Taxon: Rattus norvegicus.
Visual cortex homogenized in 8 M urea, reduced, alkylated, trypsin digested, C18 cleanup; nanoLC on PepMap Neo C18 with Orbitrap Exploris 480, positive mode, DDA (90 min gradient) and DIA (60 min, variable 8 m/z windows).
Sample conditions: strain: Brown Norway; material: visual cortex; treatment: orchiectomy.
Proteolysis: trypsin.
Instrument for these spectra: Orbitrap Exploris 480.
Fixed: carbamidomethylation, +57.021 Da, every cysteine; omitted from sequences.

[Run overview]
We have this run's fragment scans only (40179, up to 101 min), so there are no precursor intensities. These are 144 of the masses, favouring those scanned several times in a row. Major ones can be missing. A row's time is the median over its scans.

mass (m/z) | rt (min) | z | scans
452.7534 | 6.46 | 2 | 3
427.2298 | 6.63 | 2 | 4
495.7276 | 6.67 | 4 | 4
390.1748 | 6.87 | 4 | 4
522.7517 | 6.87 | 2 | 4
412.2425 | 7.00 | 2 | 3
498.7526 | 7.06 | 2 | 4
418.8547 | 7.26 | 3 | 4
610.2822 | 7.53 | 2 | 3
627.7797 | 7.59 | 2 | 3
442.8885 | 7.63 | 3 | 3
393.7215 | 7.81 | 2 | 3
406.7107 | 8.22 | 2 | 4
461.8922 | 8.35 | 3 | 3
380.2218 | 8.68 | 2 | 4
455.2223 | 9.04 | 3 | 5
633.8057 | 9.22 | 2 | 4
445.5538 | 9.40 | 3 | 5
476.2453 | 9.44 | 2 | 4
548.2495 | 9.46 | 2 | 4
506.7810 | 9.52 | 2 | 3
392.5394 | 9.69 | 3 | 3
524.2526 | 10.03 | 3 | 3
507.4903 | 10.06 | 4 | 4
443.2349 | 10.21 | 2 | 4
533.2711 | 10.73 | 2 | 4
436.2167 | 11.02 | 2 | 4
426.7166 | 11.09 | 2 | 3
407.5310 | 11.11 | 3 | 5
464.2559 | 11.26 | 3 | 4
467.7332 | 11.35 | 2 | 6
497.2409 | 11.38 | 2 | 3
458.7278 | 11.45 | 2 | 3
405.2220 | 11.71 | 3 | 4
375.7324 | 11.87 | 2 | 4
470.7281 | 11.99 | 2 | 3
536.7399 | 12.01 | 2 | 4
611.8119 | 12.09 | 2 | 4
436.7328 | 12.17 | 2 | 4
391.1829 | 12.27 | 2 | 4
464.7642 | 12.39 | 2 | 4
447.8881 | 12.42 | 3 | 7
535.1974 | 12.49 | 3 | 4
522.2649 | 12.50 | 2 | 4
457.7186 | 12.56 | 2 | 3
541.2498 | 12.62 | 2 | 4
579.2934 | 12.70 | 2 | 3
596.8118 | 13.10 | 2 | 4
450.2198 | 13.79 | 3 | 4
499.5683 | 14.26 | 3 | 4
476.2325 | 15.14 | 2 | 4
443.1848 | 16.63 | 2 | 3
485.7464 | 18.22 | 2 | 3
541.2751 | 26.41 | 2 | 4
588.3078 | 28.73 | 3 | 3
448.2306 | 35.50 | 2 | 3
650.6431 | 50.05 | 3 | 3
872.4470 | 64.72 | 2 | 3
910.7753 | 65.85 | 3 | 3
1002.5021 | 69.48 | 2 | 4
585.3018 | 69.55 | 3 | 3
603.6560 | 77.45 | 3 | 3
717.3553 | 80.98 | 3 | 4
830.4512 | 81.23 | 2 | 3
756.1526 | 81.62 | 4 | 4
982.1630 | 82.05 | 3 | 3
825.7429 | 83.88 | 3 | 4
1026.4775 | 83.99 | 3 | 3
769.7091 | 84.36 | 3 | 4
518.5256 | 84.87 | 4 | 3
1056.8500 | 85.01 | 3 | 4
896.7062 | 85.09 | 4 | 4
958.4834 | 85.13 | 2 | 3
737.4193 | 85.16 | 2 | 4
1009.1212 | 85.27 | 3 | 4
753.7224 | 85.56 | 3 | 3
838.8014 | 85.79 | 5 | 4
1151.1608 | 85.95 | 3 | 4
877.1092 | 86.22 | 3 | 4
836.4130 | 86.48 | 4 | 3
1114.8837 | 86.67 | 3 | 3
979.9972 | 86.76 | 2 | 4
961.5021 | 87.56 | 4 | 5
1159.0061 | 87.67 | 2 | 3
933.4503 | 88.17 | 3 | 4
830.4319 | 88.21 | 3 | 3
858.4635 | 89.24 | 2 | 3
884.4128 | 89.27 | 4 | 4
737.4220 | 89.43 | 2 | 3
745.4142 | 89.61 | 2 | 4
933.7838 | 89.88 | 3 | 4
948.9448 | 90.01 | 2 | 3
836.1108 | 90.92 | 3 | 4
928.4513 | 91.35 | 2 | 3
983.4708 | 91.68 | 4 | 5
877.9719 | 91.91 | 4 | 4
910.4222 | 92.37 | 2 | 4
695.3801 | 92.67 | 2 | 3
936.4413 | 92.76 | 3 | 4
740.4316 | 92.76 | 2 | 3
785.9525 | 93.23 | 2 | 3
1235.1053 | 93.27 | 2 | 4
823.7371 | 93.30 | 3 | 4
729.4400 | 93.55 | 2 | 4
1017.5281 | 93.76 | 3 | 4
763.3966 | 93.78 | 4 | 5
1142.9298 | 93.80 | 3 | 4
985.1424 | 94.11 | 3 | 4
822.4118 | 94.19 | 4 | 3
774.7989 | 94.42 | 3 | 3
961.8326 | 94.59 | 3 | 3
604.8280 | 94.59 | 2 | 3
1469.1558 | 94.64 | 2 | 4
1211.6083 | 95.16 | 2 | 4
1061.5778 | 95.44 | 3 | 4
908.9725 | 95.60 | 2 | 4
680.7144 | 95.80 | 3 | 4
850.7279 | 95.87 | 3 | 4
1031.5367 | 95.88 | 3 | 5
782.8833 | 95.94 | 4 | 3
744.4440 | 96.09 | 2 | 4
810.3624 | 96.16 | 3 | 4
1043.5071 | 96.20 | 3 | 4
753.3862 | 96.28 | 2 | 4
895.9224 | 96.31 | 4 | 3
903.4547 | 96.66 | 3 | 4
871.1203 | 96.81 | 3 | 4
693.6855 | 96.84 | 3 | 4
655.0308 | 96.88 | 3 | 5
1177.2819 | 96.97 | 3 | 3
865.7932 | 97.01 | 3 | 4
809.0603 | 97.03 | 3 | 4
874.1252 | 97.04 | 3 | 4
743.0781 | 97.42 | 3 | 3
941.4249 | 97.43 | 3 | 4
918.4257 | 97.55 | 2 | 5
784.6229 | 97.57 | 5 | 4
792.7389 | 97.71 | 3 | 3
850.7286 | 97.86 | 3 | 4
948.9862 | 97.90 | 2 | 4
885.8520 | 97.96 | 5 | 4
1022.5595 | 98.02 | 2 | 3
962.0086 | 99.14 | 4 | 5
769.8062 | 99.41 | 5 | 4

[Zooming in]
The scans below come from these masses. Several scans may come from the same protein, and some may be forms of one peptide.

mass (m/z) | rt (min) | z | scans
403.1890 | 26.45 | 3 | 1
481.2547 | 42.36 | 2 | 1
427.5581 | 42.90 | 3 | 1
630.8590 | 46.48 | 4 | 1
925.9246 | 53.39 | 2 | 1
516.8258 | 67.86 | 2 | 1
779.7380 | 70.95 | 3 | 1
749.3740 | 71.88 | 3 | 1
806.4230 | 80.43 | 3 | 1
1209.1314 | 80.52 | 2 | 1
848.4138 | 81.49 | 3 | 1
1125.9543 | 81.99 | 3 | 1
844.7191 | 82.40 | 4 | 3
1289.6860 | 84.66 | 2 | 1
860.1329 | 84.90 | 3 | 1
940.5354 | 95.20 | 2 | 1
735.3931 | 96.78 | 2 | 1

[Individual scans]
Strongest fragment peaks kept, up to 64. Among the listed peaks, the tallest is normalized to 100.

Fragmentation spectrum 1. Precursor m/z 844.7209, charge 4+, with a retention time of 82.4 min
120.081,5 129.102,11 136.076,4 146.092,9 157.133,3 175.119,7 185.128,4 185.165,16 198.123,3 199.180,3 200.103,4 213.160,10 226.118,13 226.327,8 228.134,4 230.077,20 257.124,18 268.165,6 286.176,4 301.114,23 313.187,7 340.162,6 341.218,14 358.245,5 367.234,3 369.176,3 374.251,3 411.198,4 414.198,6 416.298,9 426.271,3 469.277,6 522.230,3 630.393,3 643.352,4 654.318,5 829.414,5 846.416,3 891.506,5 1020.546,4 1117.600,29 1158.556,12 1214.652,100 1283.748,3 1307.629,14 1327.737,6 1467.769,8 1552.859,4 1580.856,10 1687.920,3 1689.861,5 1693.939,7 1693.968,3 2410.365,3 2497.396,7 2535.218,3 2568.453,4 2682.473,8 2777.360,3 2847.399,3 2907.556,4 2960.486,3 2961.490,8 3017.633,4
Annotation: 175.119 (y(1)), 416.298 (y(3)), 630.393 (y(5)), 891.506 (y(7)), 1020.546 (y(8)), 1117.600 (y(9)), 1214.652 (y(10)), 1327.737 (y(11)), 2410.365 (y(21)), 2497.396 (y(22)), 2682.473 (y(24)), 213.160 (b(2)), 341.218 (b(3)), 469.277 (b(4)), 3017.633 (y(27)-18), 185.165 (a(2)), 157.133 (AL-28 internal), 185.128 (AL internal), 198.123 (QP-28 internal), 226.118 (QP internal), 228.134 (VQ internal), 257.124 (QQ internal), 340.162 (PQN internal), 411.198 (PQNA internal), 120.081 (immonium F)
Potential peptides:
  LVQQPQNASTFINRPALGILPPENFVDKLR | 99%
From: 4-aminobutyrate aminotransferase, mitochondrial (Abat, P50554)

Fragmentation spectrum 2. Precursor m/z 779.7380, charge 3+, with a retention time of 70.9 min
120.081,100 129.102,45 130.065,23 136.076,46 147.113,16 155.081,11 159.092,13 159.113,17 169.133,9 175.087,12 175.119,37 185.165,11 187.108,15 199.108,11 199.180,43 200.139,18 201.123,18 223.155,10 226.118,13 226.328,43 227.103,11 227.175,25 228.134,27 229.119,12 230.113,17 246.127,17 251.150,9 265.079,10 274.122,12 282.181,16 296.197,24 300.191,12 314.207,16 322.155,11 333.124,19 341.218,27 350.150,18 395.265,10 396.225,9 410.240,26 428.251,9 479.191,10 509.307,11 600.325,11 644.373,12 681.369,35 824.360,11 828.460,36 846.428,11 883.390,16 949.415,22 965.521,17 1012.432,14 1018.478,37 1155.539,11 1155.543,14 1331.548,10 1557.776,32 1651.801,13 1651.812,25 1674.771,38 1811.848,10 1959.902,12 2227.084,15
Annotation: 147.113 (y(1)), 644.373 (y(6)), 828.460 (y(8)), 965.521 (y(9)), 1651.812 (y(15)), 1811.848 (y(16)), 227.175 (b(2)), 314.207 (b(3)), 129.102 (y(1)-18), 428.251 (y(4)-17), 296.197 (b(3)-18), 395.265 (b(4)-18), 199.180 (a(2))
Potential peptides:
  LLSVLCPEESMIHPSAQIANK | 90%
From: Translation initiation factor eIF2B subunit gamma (Eif2b3, P70541)

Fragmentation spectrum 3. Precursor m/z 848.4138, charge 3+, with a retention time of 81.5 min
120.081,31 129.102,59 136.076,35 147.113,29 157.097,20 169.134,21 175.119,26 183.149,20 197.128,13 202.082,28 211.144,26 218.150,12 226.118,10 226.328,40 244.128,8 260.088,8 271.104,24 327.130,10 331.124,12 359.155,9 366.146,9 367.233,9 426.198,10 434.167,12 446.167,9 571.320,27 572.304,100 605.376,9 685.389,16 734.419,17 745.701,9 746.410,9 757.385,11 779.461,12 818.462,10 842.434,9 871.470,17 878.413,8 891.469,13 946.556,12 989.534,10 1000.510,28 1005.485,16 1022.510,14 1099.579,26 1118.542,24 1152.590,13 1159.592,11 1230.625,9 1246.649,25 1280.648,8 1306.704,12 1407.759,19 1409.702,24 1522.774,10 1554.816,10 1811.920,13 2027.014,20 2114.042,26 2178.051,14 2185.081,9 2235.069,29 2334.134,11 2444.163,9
Annotation: 147.113 (y(1)), 218.150 (y(2)), 818.462 (y(8)), 946.556 (y(9)), 1306.704 (y(12)), 1407.759 (y(13)), 1554.816 (y(14)), 842.434 (y(15)^2+), 1811.920 (y(16)), 2027.014 (y(18)), 2114.042 (y(19)), 2185.081 (y(20)), 2444.163 (y(23)), 157.097 (b(2)), 244.128 (b(3)), 359.155 (b(4)), 226.118 (b(3)-18), 129.102 (a(2)), 260.088 (GSD internal), 331.124 (GSDA internal), 120.081 (immonium F)
Potential peptides:
  VGSDASSQQEFTSCLKETLSGLAK | 99%
From: Peroxisomal biogenesis factor 19 (rCG_20208, A6JG24)

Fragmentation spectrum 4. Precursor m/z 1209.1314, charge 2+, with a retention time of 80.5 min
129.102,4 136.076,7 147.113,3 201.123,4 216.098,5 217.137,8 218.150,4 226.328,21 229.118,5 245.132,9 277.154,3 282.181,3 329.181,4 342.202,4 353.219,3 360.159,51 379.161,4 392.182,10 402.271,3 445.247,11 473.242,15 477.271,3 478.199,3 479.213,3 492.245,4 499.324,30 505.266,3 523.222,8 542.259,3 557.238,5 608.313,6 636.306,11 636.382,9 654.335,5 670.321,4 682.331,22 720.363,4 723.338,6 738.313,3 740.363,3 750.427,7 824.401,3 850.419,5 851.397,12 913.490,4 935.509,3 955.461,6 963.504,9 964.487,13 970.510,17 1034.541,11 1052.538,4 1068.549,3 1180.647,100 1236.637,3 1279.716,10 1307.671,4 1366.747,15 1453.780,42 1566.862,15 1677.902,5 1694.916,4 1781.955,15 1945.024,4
Annotation: 147.113 (y(1)), 218.150 (y(2)), 402.271 (y(4)), 499.324 (y(5)), 636.382 (y(6)), 750.427 (y(7)), 913.490 (y(8)), 970.510 (y(9)), 1180.647 (y(11)), 1279.716 (y(12)), 1366.747 (y(13)), 1453.780 (y(14)), 1566.862 (y(15)), 1694.916 (y(16)), 1781.955 (y(17)), 1945.024 (y(18)), 245.132 (b(2)), 360.159 (b(3)), 473.242 (b(4)), 636.306 (b(5)), 723.338 (b(6)), 851.397 (b(7)), 964.487 (b(8)), 129.102 (y(1)-18), 201.123 (y(2)-17), 1677.902 (y(16)-17), 217.137 (a(2)), 445.247 (a(4)), 608.313 (a(5)), 216.098 (SQ internal), 229.118 (LD internal), 277.154 (LY internal), 282.181 (PAL internal), 329.181 (SQI internal), 342.202 (LDL internal), 353.219 (PALA internal), 379.161 (YSQ internal), 392.182 (DLY internal), 479.213 (DLYS internal), 492.245 (LYSQ internal), 505.266 (LDLY internal), 682.331 (PIGYNH internal), 136.076 (immonium Y)
Potential peptides:
  MLDLYSQISSVPIGYNHPALAK | 99%
From: 4-aminobutyrate aminotransferase, mitochondrial (Abat, P50554)

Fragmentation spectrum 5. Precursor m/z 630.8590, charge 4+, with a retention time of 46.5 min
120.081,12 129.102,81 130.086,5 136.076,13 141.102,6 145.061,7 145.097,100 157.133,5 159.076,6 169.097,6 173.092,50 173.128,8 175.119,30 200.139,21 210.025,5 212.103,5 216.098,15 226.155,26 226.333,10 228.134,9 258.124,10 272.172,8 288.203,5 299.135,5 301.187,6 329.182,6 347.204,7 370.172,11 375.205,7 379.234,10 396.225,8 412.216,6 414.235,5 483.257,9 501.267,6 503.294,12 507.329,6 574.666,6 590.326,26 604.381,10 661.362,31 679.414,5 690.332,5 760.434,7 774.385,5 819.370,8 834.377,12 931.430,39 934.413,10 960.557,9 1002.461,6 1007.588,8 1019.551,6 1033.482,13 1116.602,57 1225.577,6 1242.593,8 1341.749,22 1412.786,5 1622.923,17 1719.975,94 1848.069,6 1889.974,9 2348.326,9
Annotation: 175.119 (y(1)), 347.204 (y(3)), 503.294 (y(5)), 590.326 (y(6)), 661.362 (y(7)), 760.434 (y(8)), 1019.551 (y(11)), 1116.602 (y(12)), 1341.749 (y(14)), 1412.786 (y(15)), 1622.923 (y(17)), 1719.975 (y(18)), 1848.069 (y(19)), 2348.326 (y(25)), 173.092 (b(2)), 501.267 (b(6)), 299.135 (b(4)-18), 370.172 (b(5)-18), 483.257 (b(6)-18), 145.097 (a(2)), 141.102 (AP-28 internal), 145.061 (SG internal), 159.076 (AS internal), 169.097 (AP internal), 200.139 (AK internal), 216.098 (ASG internal), 226.155 (KP internal), 301.187 (TAK internal), 329.182 (SGAL internal), 379.234 (PPLA internal), 507.329 (PLAPK internal), 604.381 (PPLAPK internal)
Potential peptides:
  TASGALTAKPPLAPKPGTTVASGVTAR | 99%
From: TBC1 domain family, member 10b (Predicted) (Tbc1d10b, A6I9M3)

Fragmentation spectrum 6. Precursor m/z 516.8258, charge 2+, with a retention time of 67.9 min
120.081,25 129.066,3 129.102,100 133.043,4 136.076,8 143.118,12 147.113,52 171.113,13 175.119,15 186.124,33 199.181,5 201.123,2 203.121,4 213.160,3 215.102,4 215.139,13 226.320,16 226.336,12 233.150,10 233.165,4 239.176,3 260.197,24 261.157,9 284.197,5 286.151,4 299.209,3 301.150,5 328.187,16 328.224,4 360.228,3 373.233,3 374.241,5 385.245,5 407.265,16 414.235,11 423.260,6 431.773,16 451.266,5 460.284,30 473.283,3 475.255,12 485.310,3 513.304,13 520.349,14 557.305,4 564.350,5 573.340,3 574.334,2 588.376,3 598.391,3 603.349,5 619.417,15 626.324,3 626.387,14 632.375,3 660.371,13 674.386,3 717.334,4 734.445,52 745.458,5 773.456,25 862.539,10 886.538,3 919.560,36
Annotation: 147.113 (y(1)), 407.265 (y(3)), 862.539 (y(7)), 431.773 (y(7)^2+), 171.113 (b(2)), 385.245 (b(4)), 626.387 (b(6)), 886.538 (b(8)), 129.102 (y(1)-18), 423.260 (y(7)-17^2+), 143.118 (a(2)), 598.391 (a(6)), 328.224 (TLL internal), 120.081 (immonium F)
Potential peptides:
  VATLLQLFK | 90%
From: G-protein coupled receptors family 3 profile domain-containing protein (Vom2r57, D3ZME2)

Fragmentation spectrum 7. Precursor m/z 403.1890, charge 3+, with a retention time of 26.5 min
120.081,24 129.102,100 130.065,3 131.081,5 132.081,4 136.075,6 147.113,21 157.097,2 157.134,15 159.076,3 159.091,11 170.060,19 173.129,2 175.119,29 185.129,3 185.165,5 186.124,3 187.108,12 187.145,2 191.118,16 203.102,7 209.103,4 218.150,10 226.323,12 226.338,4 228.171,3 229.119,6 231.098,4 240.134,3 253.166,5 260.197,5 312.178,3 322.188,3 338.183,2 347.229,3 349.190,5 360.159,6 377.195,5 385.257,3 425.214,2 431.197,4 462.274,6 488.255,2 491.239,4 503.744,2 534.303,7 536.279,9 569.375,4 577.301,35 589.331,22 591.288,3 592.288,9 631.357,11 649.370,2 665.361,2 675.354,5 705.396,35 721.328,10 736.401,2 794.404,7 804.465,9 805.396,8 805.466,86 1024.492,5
Annotation: -
Potential peptides: unknown

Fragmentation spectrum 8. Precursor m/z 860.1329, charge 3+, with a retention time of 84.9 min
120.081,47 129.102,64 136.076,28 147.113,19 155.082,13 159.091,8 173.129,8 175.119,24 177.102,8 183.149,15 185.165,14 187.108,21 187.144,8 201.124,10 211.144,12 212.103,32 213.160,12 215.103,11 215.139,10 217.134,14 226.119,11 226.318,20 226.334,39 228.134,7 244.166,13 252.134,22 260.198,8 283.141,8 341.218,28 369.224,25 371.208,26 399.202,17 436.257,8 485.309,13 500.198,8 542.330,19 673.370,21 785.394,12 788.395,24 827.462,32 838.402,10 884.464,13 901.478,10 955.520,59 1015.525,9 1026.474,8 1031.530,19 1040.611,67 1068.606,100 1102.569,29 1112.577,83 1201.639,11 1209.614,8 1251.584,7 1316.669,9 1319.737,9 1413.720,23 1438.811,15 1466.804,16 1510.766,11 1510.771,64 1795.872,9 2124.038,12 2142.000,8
Annotation: 147.113 (y(1)), 260.198 (y(2)), 485.309 (y(4)), 542.330 (y(5)), 673.370 (y(6)), 788.395 (y(7)), 901.478 (y(8)), 1015.525 (y(9)), 1112.577 (y(10)), 1316.669 (y(12)), 1413.720 (y(13)), 1510.771 (y(14)), 215.139 (b(2)), 827.462 (b(7)), 955.520 (b(8)), 1068.606 (b(9)), 1319.737 (b(12)), 1466.804 (b(13)), 129.102 (y(1)-18), 187.144 (a(2)), 1040.611 (a(9)), 1438.811 (a(13)), 155.082 (PG internal), 173.129 (TV-28 internal), 183.149 (LP-28 internal), 185.165 (VL-28 internal), 201.124 (TV internal), 211.144 (LP internal), 212.103 (PN internal), 213.160 (VL internal), 226.119 (PQ internal), 228.134 (NI internal), 252.134 (PPG internal), 283.141 (GPQ internal), 399.202 (PPGF internal), 436.257 (QLPP internal), 120.081 (immonium F)
Potential peptides:
  LTVLREDQLPPGFPNIDMGPQLK | 90%
From: Receptor-type tyrosine-protein phosphatase S (Ptprs, Q64605)
Another precursor seems to contribute: DVSDTVAFVEWTPPR [z=2] - 175.119 (y(1)), 215.103 (b(2)), 369.224 (y(3)), 785.394 (y(6)), 884.464 (y(7)), 1031.530 (y(8)), 1102.569 (y(9)), 1201.639 (y(10))

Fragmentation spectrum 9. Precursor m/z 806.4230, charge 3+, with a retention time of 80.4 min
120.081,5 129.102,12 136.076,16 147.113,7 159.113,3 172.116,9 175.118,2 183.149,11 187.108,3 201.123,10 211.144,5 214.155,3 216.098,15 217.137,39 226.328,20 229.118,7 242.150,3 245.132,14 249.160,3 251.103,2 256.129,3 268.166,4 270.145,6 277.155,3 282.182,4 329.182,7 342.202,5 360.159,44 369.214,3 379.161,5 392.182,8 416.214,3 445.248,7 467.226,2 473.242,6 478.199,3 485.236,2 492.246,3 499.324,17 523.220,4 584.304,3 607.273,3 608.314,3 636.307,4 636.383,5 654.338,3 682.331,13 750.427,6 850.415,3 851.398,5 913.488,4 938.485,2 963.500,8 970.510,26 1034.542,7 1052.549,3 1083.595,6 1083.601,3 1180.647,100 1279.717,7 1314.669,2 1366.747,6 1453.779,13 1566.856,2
Same neutral mass as scan 4, in a different charge state and at about the same time. The peaks in common include that scan's y(7), y(8), y(9), y(11), y(12), y(13), y(14) and y(15).
Annotation: 147.113 (y(1)), 499.324 (y(5)), 636.383 (y(6)), 750.427 (y(7)), 913.488 (y(8)), 970.510 (y(9)), 1083.595 (y(10)), 1180.647 (y(11)), 1279.717 (y(12)), 1366.747 (y(13)), 1453.779 (y(14)), 1566.856 (y(15)), 245.132 (b(2)), 360.159 (b(3)), 473.242 (b(4)), 636.307 (b(5)), 851.398 (b(7)), 129.102 (y(1)-18), 201.123 (y(2)-17), 217.137 (a(2)), 445.248 (a(4)), 608.314 (a(5)), 159.113 (SV-28 internal), 183.149 (PI-28 internal), 187.108 (SV internal), 211.144 (PI internal), 214.155 (QI-28 internal), 216.098 (SQ internal), 229.118 (LD internal), 242.150 (QI internal), 249.160 (LY-28 internal), 251.103 (YS internal), 268.166 (PIG internal), 277.155 (LY internal), 282.182 (PAL internal), 329.182 (SQI internal), 342.202 (LDL internal), 379.161 (YSQ internal), 392.182 (DLY internal), 416.214 (SQIS internal), 492.246 (LYSQ internal), 682.331 (PIGYNH internal), 136.076 (immonium Y)
Potential peptides:
  MLDLYSQISSVPIGYNHPALAK | 99%
From: 4-aminobutyrate aminotransferase, mitochondrial (Abat, P50554)

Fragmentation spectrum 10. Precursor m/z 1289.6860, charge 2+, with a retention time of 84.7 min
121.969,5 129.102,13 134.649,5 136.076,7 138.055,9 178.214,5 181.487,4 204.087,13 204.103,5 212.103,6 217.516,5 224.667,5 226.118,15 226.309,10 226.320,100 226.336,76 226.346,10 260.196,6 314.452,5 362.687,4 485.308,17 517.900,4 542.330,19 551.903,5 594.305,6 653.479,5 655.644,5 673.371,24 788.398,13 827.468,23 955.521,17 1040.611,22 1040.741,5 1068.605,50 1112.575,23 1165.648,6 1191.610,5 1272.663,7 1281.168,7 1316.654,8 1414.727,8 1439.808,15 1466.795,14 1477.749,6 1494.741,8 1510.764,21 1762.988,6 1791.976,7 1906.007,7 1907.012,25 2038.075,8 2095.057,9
Same neutral mass as scan 8, at another charge and at about the same time. The peaks in common include that scan's y(2), y(4), y(5), y(6), y(7), y(10), y(12) and y(14).
Annotation: 260.196 (y(2)), 485.308 (y(4)), 542.330 (y(5)), 673.371 (y(6)), 788.398 (y(7)), 1112.575 (y(10)), 1316.654 (y(12)), 1510.764 (y(14)), 827.468 (b(7)), 955.521 (b(8)), 1068.605 (b(9)), 1165.648 (b(10)), 1466.795 (b(13)), 1906.007 (b(17)), 129.102 (y(1)-18), 1040.611 (a(9)), 1281.168 (prec-17^2+)
Potential peptides:
  LTVLREDQLPPGFPNIDMGPQLK | 99%
From: Receptor-type tyrosine-protein phosphatase S (Ptprs, Q64605)

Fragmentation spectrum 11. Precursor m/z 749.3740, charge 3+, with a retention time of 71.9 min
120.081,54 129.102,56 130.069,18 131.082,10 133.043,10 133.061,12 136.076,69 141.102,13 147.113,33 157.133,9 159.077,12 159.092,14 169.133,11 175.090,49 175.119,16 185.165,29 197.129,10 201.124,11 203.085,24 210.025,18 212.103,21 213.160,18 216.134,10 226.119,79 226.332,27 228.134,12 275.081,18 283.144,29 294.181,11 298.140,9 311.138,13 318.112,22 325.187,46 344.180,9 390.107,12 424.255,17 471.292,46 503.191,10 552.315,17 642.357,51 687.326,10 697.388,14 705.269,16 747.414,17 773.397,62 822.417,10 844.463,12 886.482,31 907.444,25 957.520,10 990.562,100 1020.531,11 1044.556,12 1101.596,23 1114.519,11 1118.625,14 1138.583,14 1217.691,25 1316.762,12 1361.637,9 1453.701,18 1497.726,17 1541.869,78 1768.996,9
Annotation: -
Potential peptides: not identified

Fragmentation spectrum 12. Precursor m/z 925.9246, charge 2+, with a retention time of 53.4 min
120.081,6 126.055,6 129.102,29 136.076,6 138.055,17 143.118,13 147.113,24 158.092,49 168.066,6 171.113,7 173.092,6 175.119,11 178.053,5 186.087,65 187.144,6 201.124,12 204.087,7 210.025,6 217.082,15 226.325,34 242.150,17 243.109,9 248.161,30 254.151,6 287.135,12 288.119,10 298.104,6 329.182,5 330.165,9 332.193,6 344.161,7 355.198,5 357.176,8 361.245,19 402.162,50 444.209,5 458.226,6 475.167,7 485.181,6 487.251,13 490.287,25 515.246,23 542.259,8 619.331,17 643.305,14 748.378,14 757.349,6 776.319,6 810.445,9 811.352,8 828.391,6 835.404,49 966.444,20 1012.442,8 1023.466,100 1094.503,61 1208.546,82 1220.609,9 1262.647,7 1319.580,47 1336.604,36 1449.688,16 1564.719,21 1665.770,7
Annotation: 147.113 (y(1)), 248.161 (y(2)), 361.245 (y(3)), 490.287 (y(4)), 619.331 (y(5)), 748.378 (y(6)), 835.404 (y(7)), 966.444 (y(8)), 1023.466 (y(9)), 1094.503 (y(10)), 1208.546 (y(11)), 1336.604 (y(12)), 1449.688 (y(13)), 1564.719 (y(14)), 1665.770 (y(15)), 186.087 (b(2)), 287.135 (b(3)), 402.162 (b(4)), 515.246 (b(5)), 643.305 (b(6)), 757.349 (b(7)), 828.391 (b(8)), 129.102 (y(1)-18), 1319.580 (y(12)-17), 811.352 (b(8)-17), 158.092 (a(2)), 487.251 (a(5)), 173.092 (AT internal), 217.082 (TD internal), 242.150 (LQ internal), 243.109 (QN internal), 288.119 (ATD internal), 330.165 (TDL internal), 357.176 (DLQ internal), 458.226 (TDLQ internal), 475.167 (SEEE internal)
Potential peptides:
  NATDLQNAGMSEEELTK | 99%
From: Peroxisomal biogenesis factor 19 (rCG_20208, A6JG24)

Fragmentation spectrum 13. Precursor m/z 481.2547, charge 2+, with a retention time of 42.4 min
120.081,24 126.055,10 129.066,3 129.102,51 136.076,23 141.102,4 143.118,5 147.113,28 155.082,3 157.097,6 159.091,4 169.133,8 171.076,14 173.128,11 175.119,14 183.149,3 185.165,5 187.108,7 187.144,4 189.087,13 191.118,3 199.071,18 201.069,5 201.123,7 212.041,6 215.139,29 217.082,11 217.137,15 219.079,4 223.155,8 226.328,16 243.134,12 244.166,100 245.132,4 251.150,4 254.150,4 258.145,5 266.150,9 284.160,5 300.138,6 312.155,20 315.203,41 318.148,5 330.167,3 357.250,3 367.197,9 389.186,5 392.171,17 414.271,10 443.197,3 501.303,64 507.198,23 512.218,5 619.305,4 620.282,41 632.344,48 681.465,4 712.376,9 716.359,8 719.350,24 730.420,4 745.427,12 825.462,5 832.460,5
Annotation: 147.113 (y(1)), 244.166 (y(2)), 315.203 (y(3)), 414.271 (y(4)), 501.303 (y(5)), 632.344 (y(6)), 745.427 (y(7)), 832.460 (y(8)), 217.082 (b(2)), 330.167 (b(3)), 129.102 (y(1)-18), 199.071 (b(2)-18), 312.155 (b(3)-18), 443.197 (b(4)-18), 189.087 (a(2)), 173.128 (SL-28 internal), 187.108 (SV internal), 201.069 (MS-18 internal), 201.123 (SL internal), 217.137 (LM-28 internal), 219.079 (MS internal), 245.132 (LM internal), 258.145 (SVA internal), 300.138 (MSV-18 internal), 318.148 (MSV internal), 389.186 (MSVA internal)
Potential peptides:
  ESLMSVAPK | 99%
From: 4-aminobutyrate aminotransferase, mitochondrial (Abat, P50554)

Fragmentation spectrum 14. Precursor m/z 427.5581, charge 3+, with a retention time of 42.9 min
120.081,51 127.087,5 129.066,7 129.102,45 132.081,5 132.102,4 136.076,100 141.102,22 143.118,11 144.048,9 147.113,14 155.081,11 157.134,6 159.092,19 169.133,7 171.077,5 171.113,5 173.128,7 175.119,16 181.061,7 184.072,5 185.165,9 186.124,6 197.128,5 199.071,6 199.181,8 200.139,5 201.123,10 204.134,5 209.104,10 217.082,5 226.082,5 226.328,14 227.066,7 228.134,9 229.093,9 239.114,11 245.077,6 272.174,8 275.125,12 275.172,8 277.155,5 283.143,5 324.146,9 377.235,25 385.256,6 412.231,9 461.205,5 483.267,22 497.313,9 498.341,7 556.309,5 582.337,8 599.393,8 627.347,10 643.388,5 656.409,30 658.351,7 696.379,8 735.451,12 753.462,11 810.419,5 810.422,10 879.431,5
Annotation: 147.113 (y(1)), 204.134 (y(2)), 275.172 (y(3)), 412.231 (y(4)), 483.267 (y(5)), 582.337 (y(6)), 696.379 (y(7)), 810.422 (y(8)), 245.077 (b(2)), 129.102 (y(1)-18), 186.124 (y(2)-18), 227.066 (b(2)-18), 217.082 (a(2))
Potential peptides:
  EDLLNNVAHAGK | 90%
From: 4-aminobutyrate aminotransferase, mitochondrial (Abat, P50554)

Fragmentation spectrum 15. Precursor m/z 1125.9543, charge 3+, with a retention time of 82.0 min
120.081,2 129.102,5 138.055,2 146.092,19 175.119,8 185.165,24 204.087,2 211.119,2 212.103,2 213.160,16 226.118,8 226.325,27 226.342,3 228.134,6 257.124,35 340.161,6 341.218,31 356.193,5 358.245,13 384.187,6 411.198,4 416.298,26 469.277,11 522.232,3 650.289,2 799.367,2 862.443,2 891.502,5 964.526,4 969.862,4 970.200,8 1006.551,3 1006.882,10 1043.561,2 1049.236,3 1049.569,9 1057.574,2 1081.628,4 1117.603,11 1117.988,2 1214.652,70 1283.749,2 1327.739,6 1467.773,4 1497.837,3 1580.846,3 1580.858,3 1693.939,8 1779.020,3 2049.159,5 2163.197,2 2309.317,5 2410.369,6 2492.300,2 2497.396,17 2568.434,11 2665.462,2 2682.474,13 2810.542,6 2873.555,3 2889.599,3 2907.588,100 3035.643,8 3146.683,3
Same neutral mass as scan 1, at another charge and at about the same time. Recurring here: that scan's y(3), y(7), y(9), y(10), y(11), y(21), y(22) and y(24).
Annotation: 175.119 (y(1)), 416.298 (y(3)), 891.502 (y(7)), 1117.603 (y(9)), 1214.652 (y(10)), 1327.739 (y(11)), 1497.837 (y(13)), 1779.020 (y(16)), 2309.317 (y(20)), 2410.369 (y(21)), 2497.396 (y(22)), 2568.434 (y(23)), 2682.474 (y(24)), 2810.542 (y(25)), 2907.588 (y(26)), 3035.643 (y(27)), 213.160 (b(2)), 341.218 (b(3)), 469.277 (b(4)), 2665.462 (y(24)-17), 2889.599 (y(26)-18), 3146.683 (y(28)-17), 862.443 (b(8)-17), 185.165 (a(2)), 226.118 (QP internal), 228.134 (VQ internal), 257.124 (QQ internal), 340.161 (PQN internal), 356.193 (VQQ internal), 411.198 (PQNA internal), 120.081 (immonium F)
Potential peptides:
  LVQQPQNASTFINRPALGILPPENFVDKLR | 99%
From: 4-aminobutyrate aminotransferase, mitochondrial (Abat, P50554)

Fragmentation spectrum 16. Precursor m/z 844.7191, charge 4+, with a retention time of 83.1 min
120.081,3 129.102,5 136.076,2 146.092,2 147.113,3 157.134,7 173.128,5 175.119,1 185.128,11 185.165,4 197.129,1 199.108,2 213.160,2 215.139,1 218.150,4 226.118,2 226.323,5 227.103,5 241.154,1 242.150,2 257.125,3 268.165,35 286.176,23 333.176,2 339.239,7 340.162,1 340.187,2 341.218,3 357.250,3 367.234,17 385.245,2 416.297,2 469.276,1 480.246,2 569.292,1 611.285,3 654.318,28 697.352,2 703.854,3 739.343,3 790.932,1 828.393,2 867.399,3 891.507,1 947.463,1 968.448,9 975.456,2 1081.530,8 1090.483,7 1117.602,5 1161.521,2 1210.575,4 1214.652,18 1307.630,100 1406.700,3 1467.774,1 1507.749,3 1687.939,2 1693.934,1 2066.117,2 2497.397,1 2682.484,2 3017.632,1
Same neutral mass as scan 15, at another charge. Recurring here: that scan's b(4), y(1), y(3), y(7), y(9), y(10), y(22) and y(24).
Annotation: 175.119 (y(1)), 416.297 (y(3)), 891.507 (y(7)), 1117.602 (y(9)), 1214.652 (y(10)), 2497.397 (y(22)), 2682.484 (y(24)), 213.160 (b(2)), 341.218 (b(3)), 469.276 (b(4)), 3017.632 (y(27)-18), 185.165 (a(2)), 120.081 (immonium F)
Potential peptides:
  LVQQPQNASTFINRPALGILPPENFVDKLR | 90%
From: 4-aminobutyrate aminotransferase, mitochondrial (Abat, P50554)

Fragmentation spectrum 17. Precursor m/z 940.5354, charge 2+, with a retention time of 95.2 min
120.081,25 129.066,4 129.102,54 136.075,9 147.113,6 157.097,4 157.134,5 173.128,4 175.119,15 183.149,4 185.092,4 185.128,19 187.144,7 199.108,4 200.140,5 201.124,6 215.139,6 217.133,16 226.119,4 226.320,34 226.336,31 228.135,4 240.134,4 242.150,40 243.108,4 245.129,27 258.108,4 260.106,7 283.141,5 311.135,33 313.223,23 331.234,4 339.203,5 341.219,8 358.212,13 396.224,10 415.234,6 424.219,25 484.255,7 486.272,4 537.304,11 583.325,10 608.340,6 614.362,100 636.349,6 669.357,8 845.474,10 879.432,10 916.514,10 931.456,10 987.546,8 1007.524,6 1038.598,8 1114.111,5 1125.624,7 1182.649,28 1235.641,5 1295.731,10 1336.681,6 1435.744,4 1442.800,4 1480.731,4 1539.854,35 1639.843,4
Annotation: 175.119 (y(1)), 614.362 (y(5)), 1125.624 (y(10)), 1182.649 (y(11)), 1295.731 (y(12)), 1442.800 (y(13)), 1539.854 (y(14)), 185.128 (b(2)), 242.150 (b(3)), 341.219 (b(4)), 1038.598 (b(11)), 157.134 (a(2)), 313.223 (a(4)), 228.135 (AGV internal), 339.203 (PQL internal), 358.212 (PFL internal), 415.234 (PFLG internal), 120.081 (immonium F)
Potential peptides:
  LAGVPFLGSVPLDPQLTR | 99%
From: Cytosolic Fe-S cluster assembly factor NUBP2 (Nubp2, Q68FS1)

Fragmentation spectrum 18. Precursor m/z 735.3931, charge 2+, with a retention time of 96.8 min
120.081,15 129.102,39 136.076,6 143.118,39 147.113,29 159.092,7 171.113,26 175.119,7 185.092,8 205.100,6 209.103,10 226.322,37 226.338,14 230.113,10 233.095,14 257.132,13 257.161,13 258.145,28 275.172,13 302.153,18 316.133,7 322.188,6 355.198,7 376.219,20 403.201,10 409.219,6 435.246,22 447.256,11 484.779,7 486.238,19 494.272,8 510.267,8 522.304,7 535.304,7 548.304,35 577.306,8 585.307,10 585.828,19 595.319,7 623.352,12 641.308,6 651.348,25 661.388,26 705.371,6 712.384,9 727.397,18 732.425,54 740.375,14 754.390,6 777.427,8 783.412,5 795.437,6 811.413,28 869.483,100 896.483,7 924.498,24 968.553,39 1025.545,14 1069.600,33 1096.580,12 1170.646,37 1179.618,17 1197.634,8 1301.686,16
Annotation: -
Potential peptides: unidentified

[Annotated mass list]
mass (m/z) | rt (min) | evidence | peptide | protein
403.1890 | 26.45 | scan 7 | unknown | -
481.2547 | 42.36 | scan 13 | ESLMSVAPK | Abat
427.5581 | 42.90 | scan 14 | EDLLNNVAHAGK | Abat
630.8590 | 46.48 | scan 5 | TASGALTAKPPLAPKPGTTVASGVTAR | Tbc1d10b
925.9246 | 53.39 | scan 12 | NATDLQNAGMSEEELTK | Peroxisomal biogenesis factor 19 (A6JG24)
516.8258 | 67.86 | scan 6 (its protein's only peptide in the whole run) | VATLLQLFK | Vom2r57 (rests on one peptide)
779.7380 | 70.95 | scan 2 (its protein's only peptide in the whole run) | LLSVLCPEESMIHPSAQIANK | Eif2b3 (rests on one peptide)
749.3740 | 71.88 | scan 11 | unknown | -
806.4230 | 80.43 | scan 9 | MLDLYSQISSVPIGYNHPALAK | Abat
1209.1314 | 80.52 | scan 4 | MLDLYSQISSVPIGYNHPALAK | Abat
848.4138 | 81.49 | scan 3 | VGSDASSQQEFTSCLKETLSGLAK | Peroxisomal biogenesis factor 19 (A6JG24)
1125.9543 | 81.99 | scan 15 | LVQQPQNASTFINRPALGILPPENFVDKLR | Abat
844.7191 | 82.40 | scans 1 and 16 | LVQQPQNASTFINRPALGILPPENFVDKLR | Abat
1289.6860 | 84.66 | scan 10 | LTVLREDQLPPGFPNIDMGPQLK | Ptprs
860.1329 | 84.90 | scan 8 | LTVLREDQLPPGFPNIDMGPQLK | Ptprs
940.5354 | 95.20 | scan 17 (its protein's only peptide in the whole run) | LAGVPFLGSVPLDPQLTR | Nubp2 (rests on one peptide)
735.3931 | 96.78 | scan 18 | unknown | -

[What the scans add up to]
- Scans 1, 4, 9, 13, 14, 15 and 16: 4 peptides of 4-aminobutyrate aminotransferase, mitochondrial (Abat, P50554). These scans cover residues 93-153 and 402-413 of its 500 residues.
- Scans 3 and 12: 2 peptides of Peroxisomal biogenesis factor 19 (rCG_20208, A6JG24). These scans cover residues 115-155 of its 303 residues.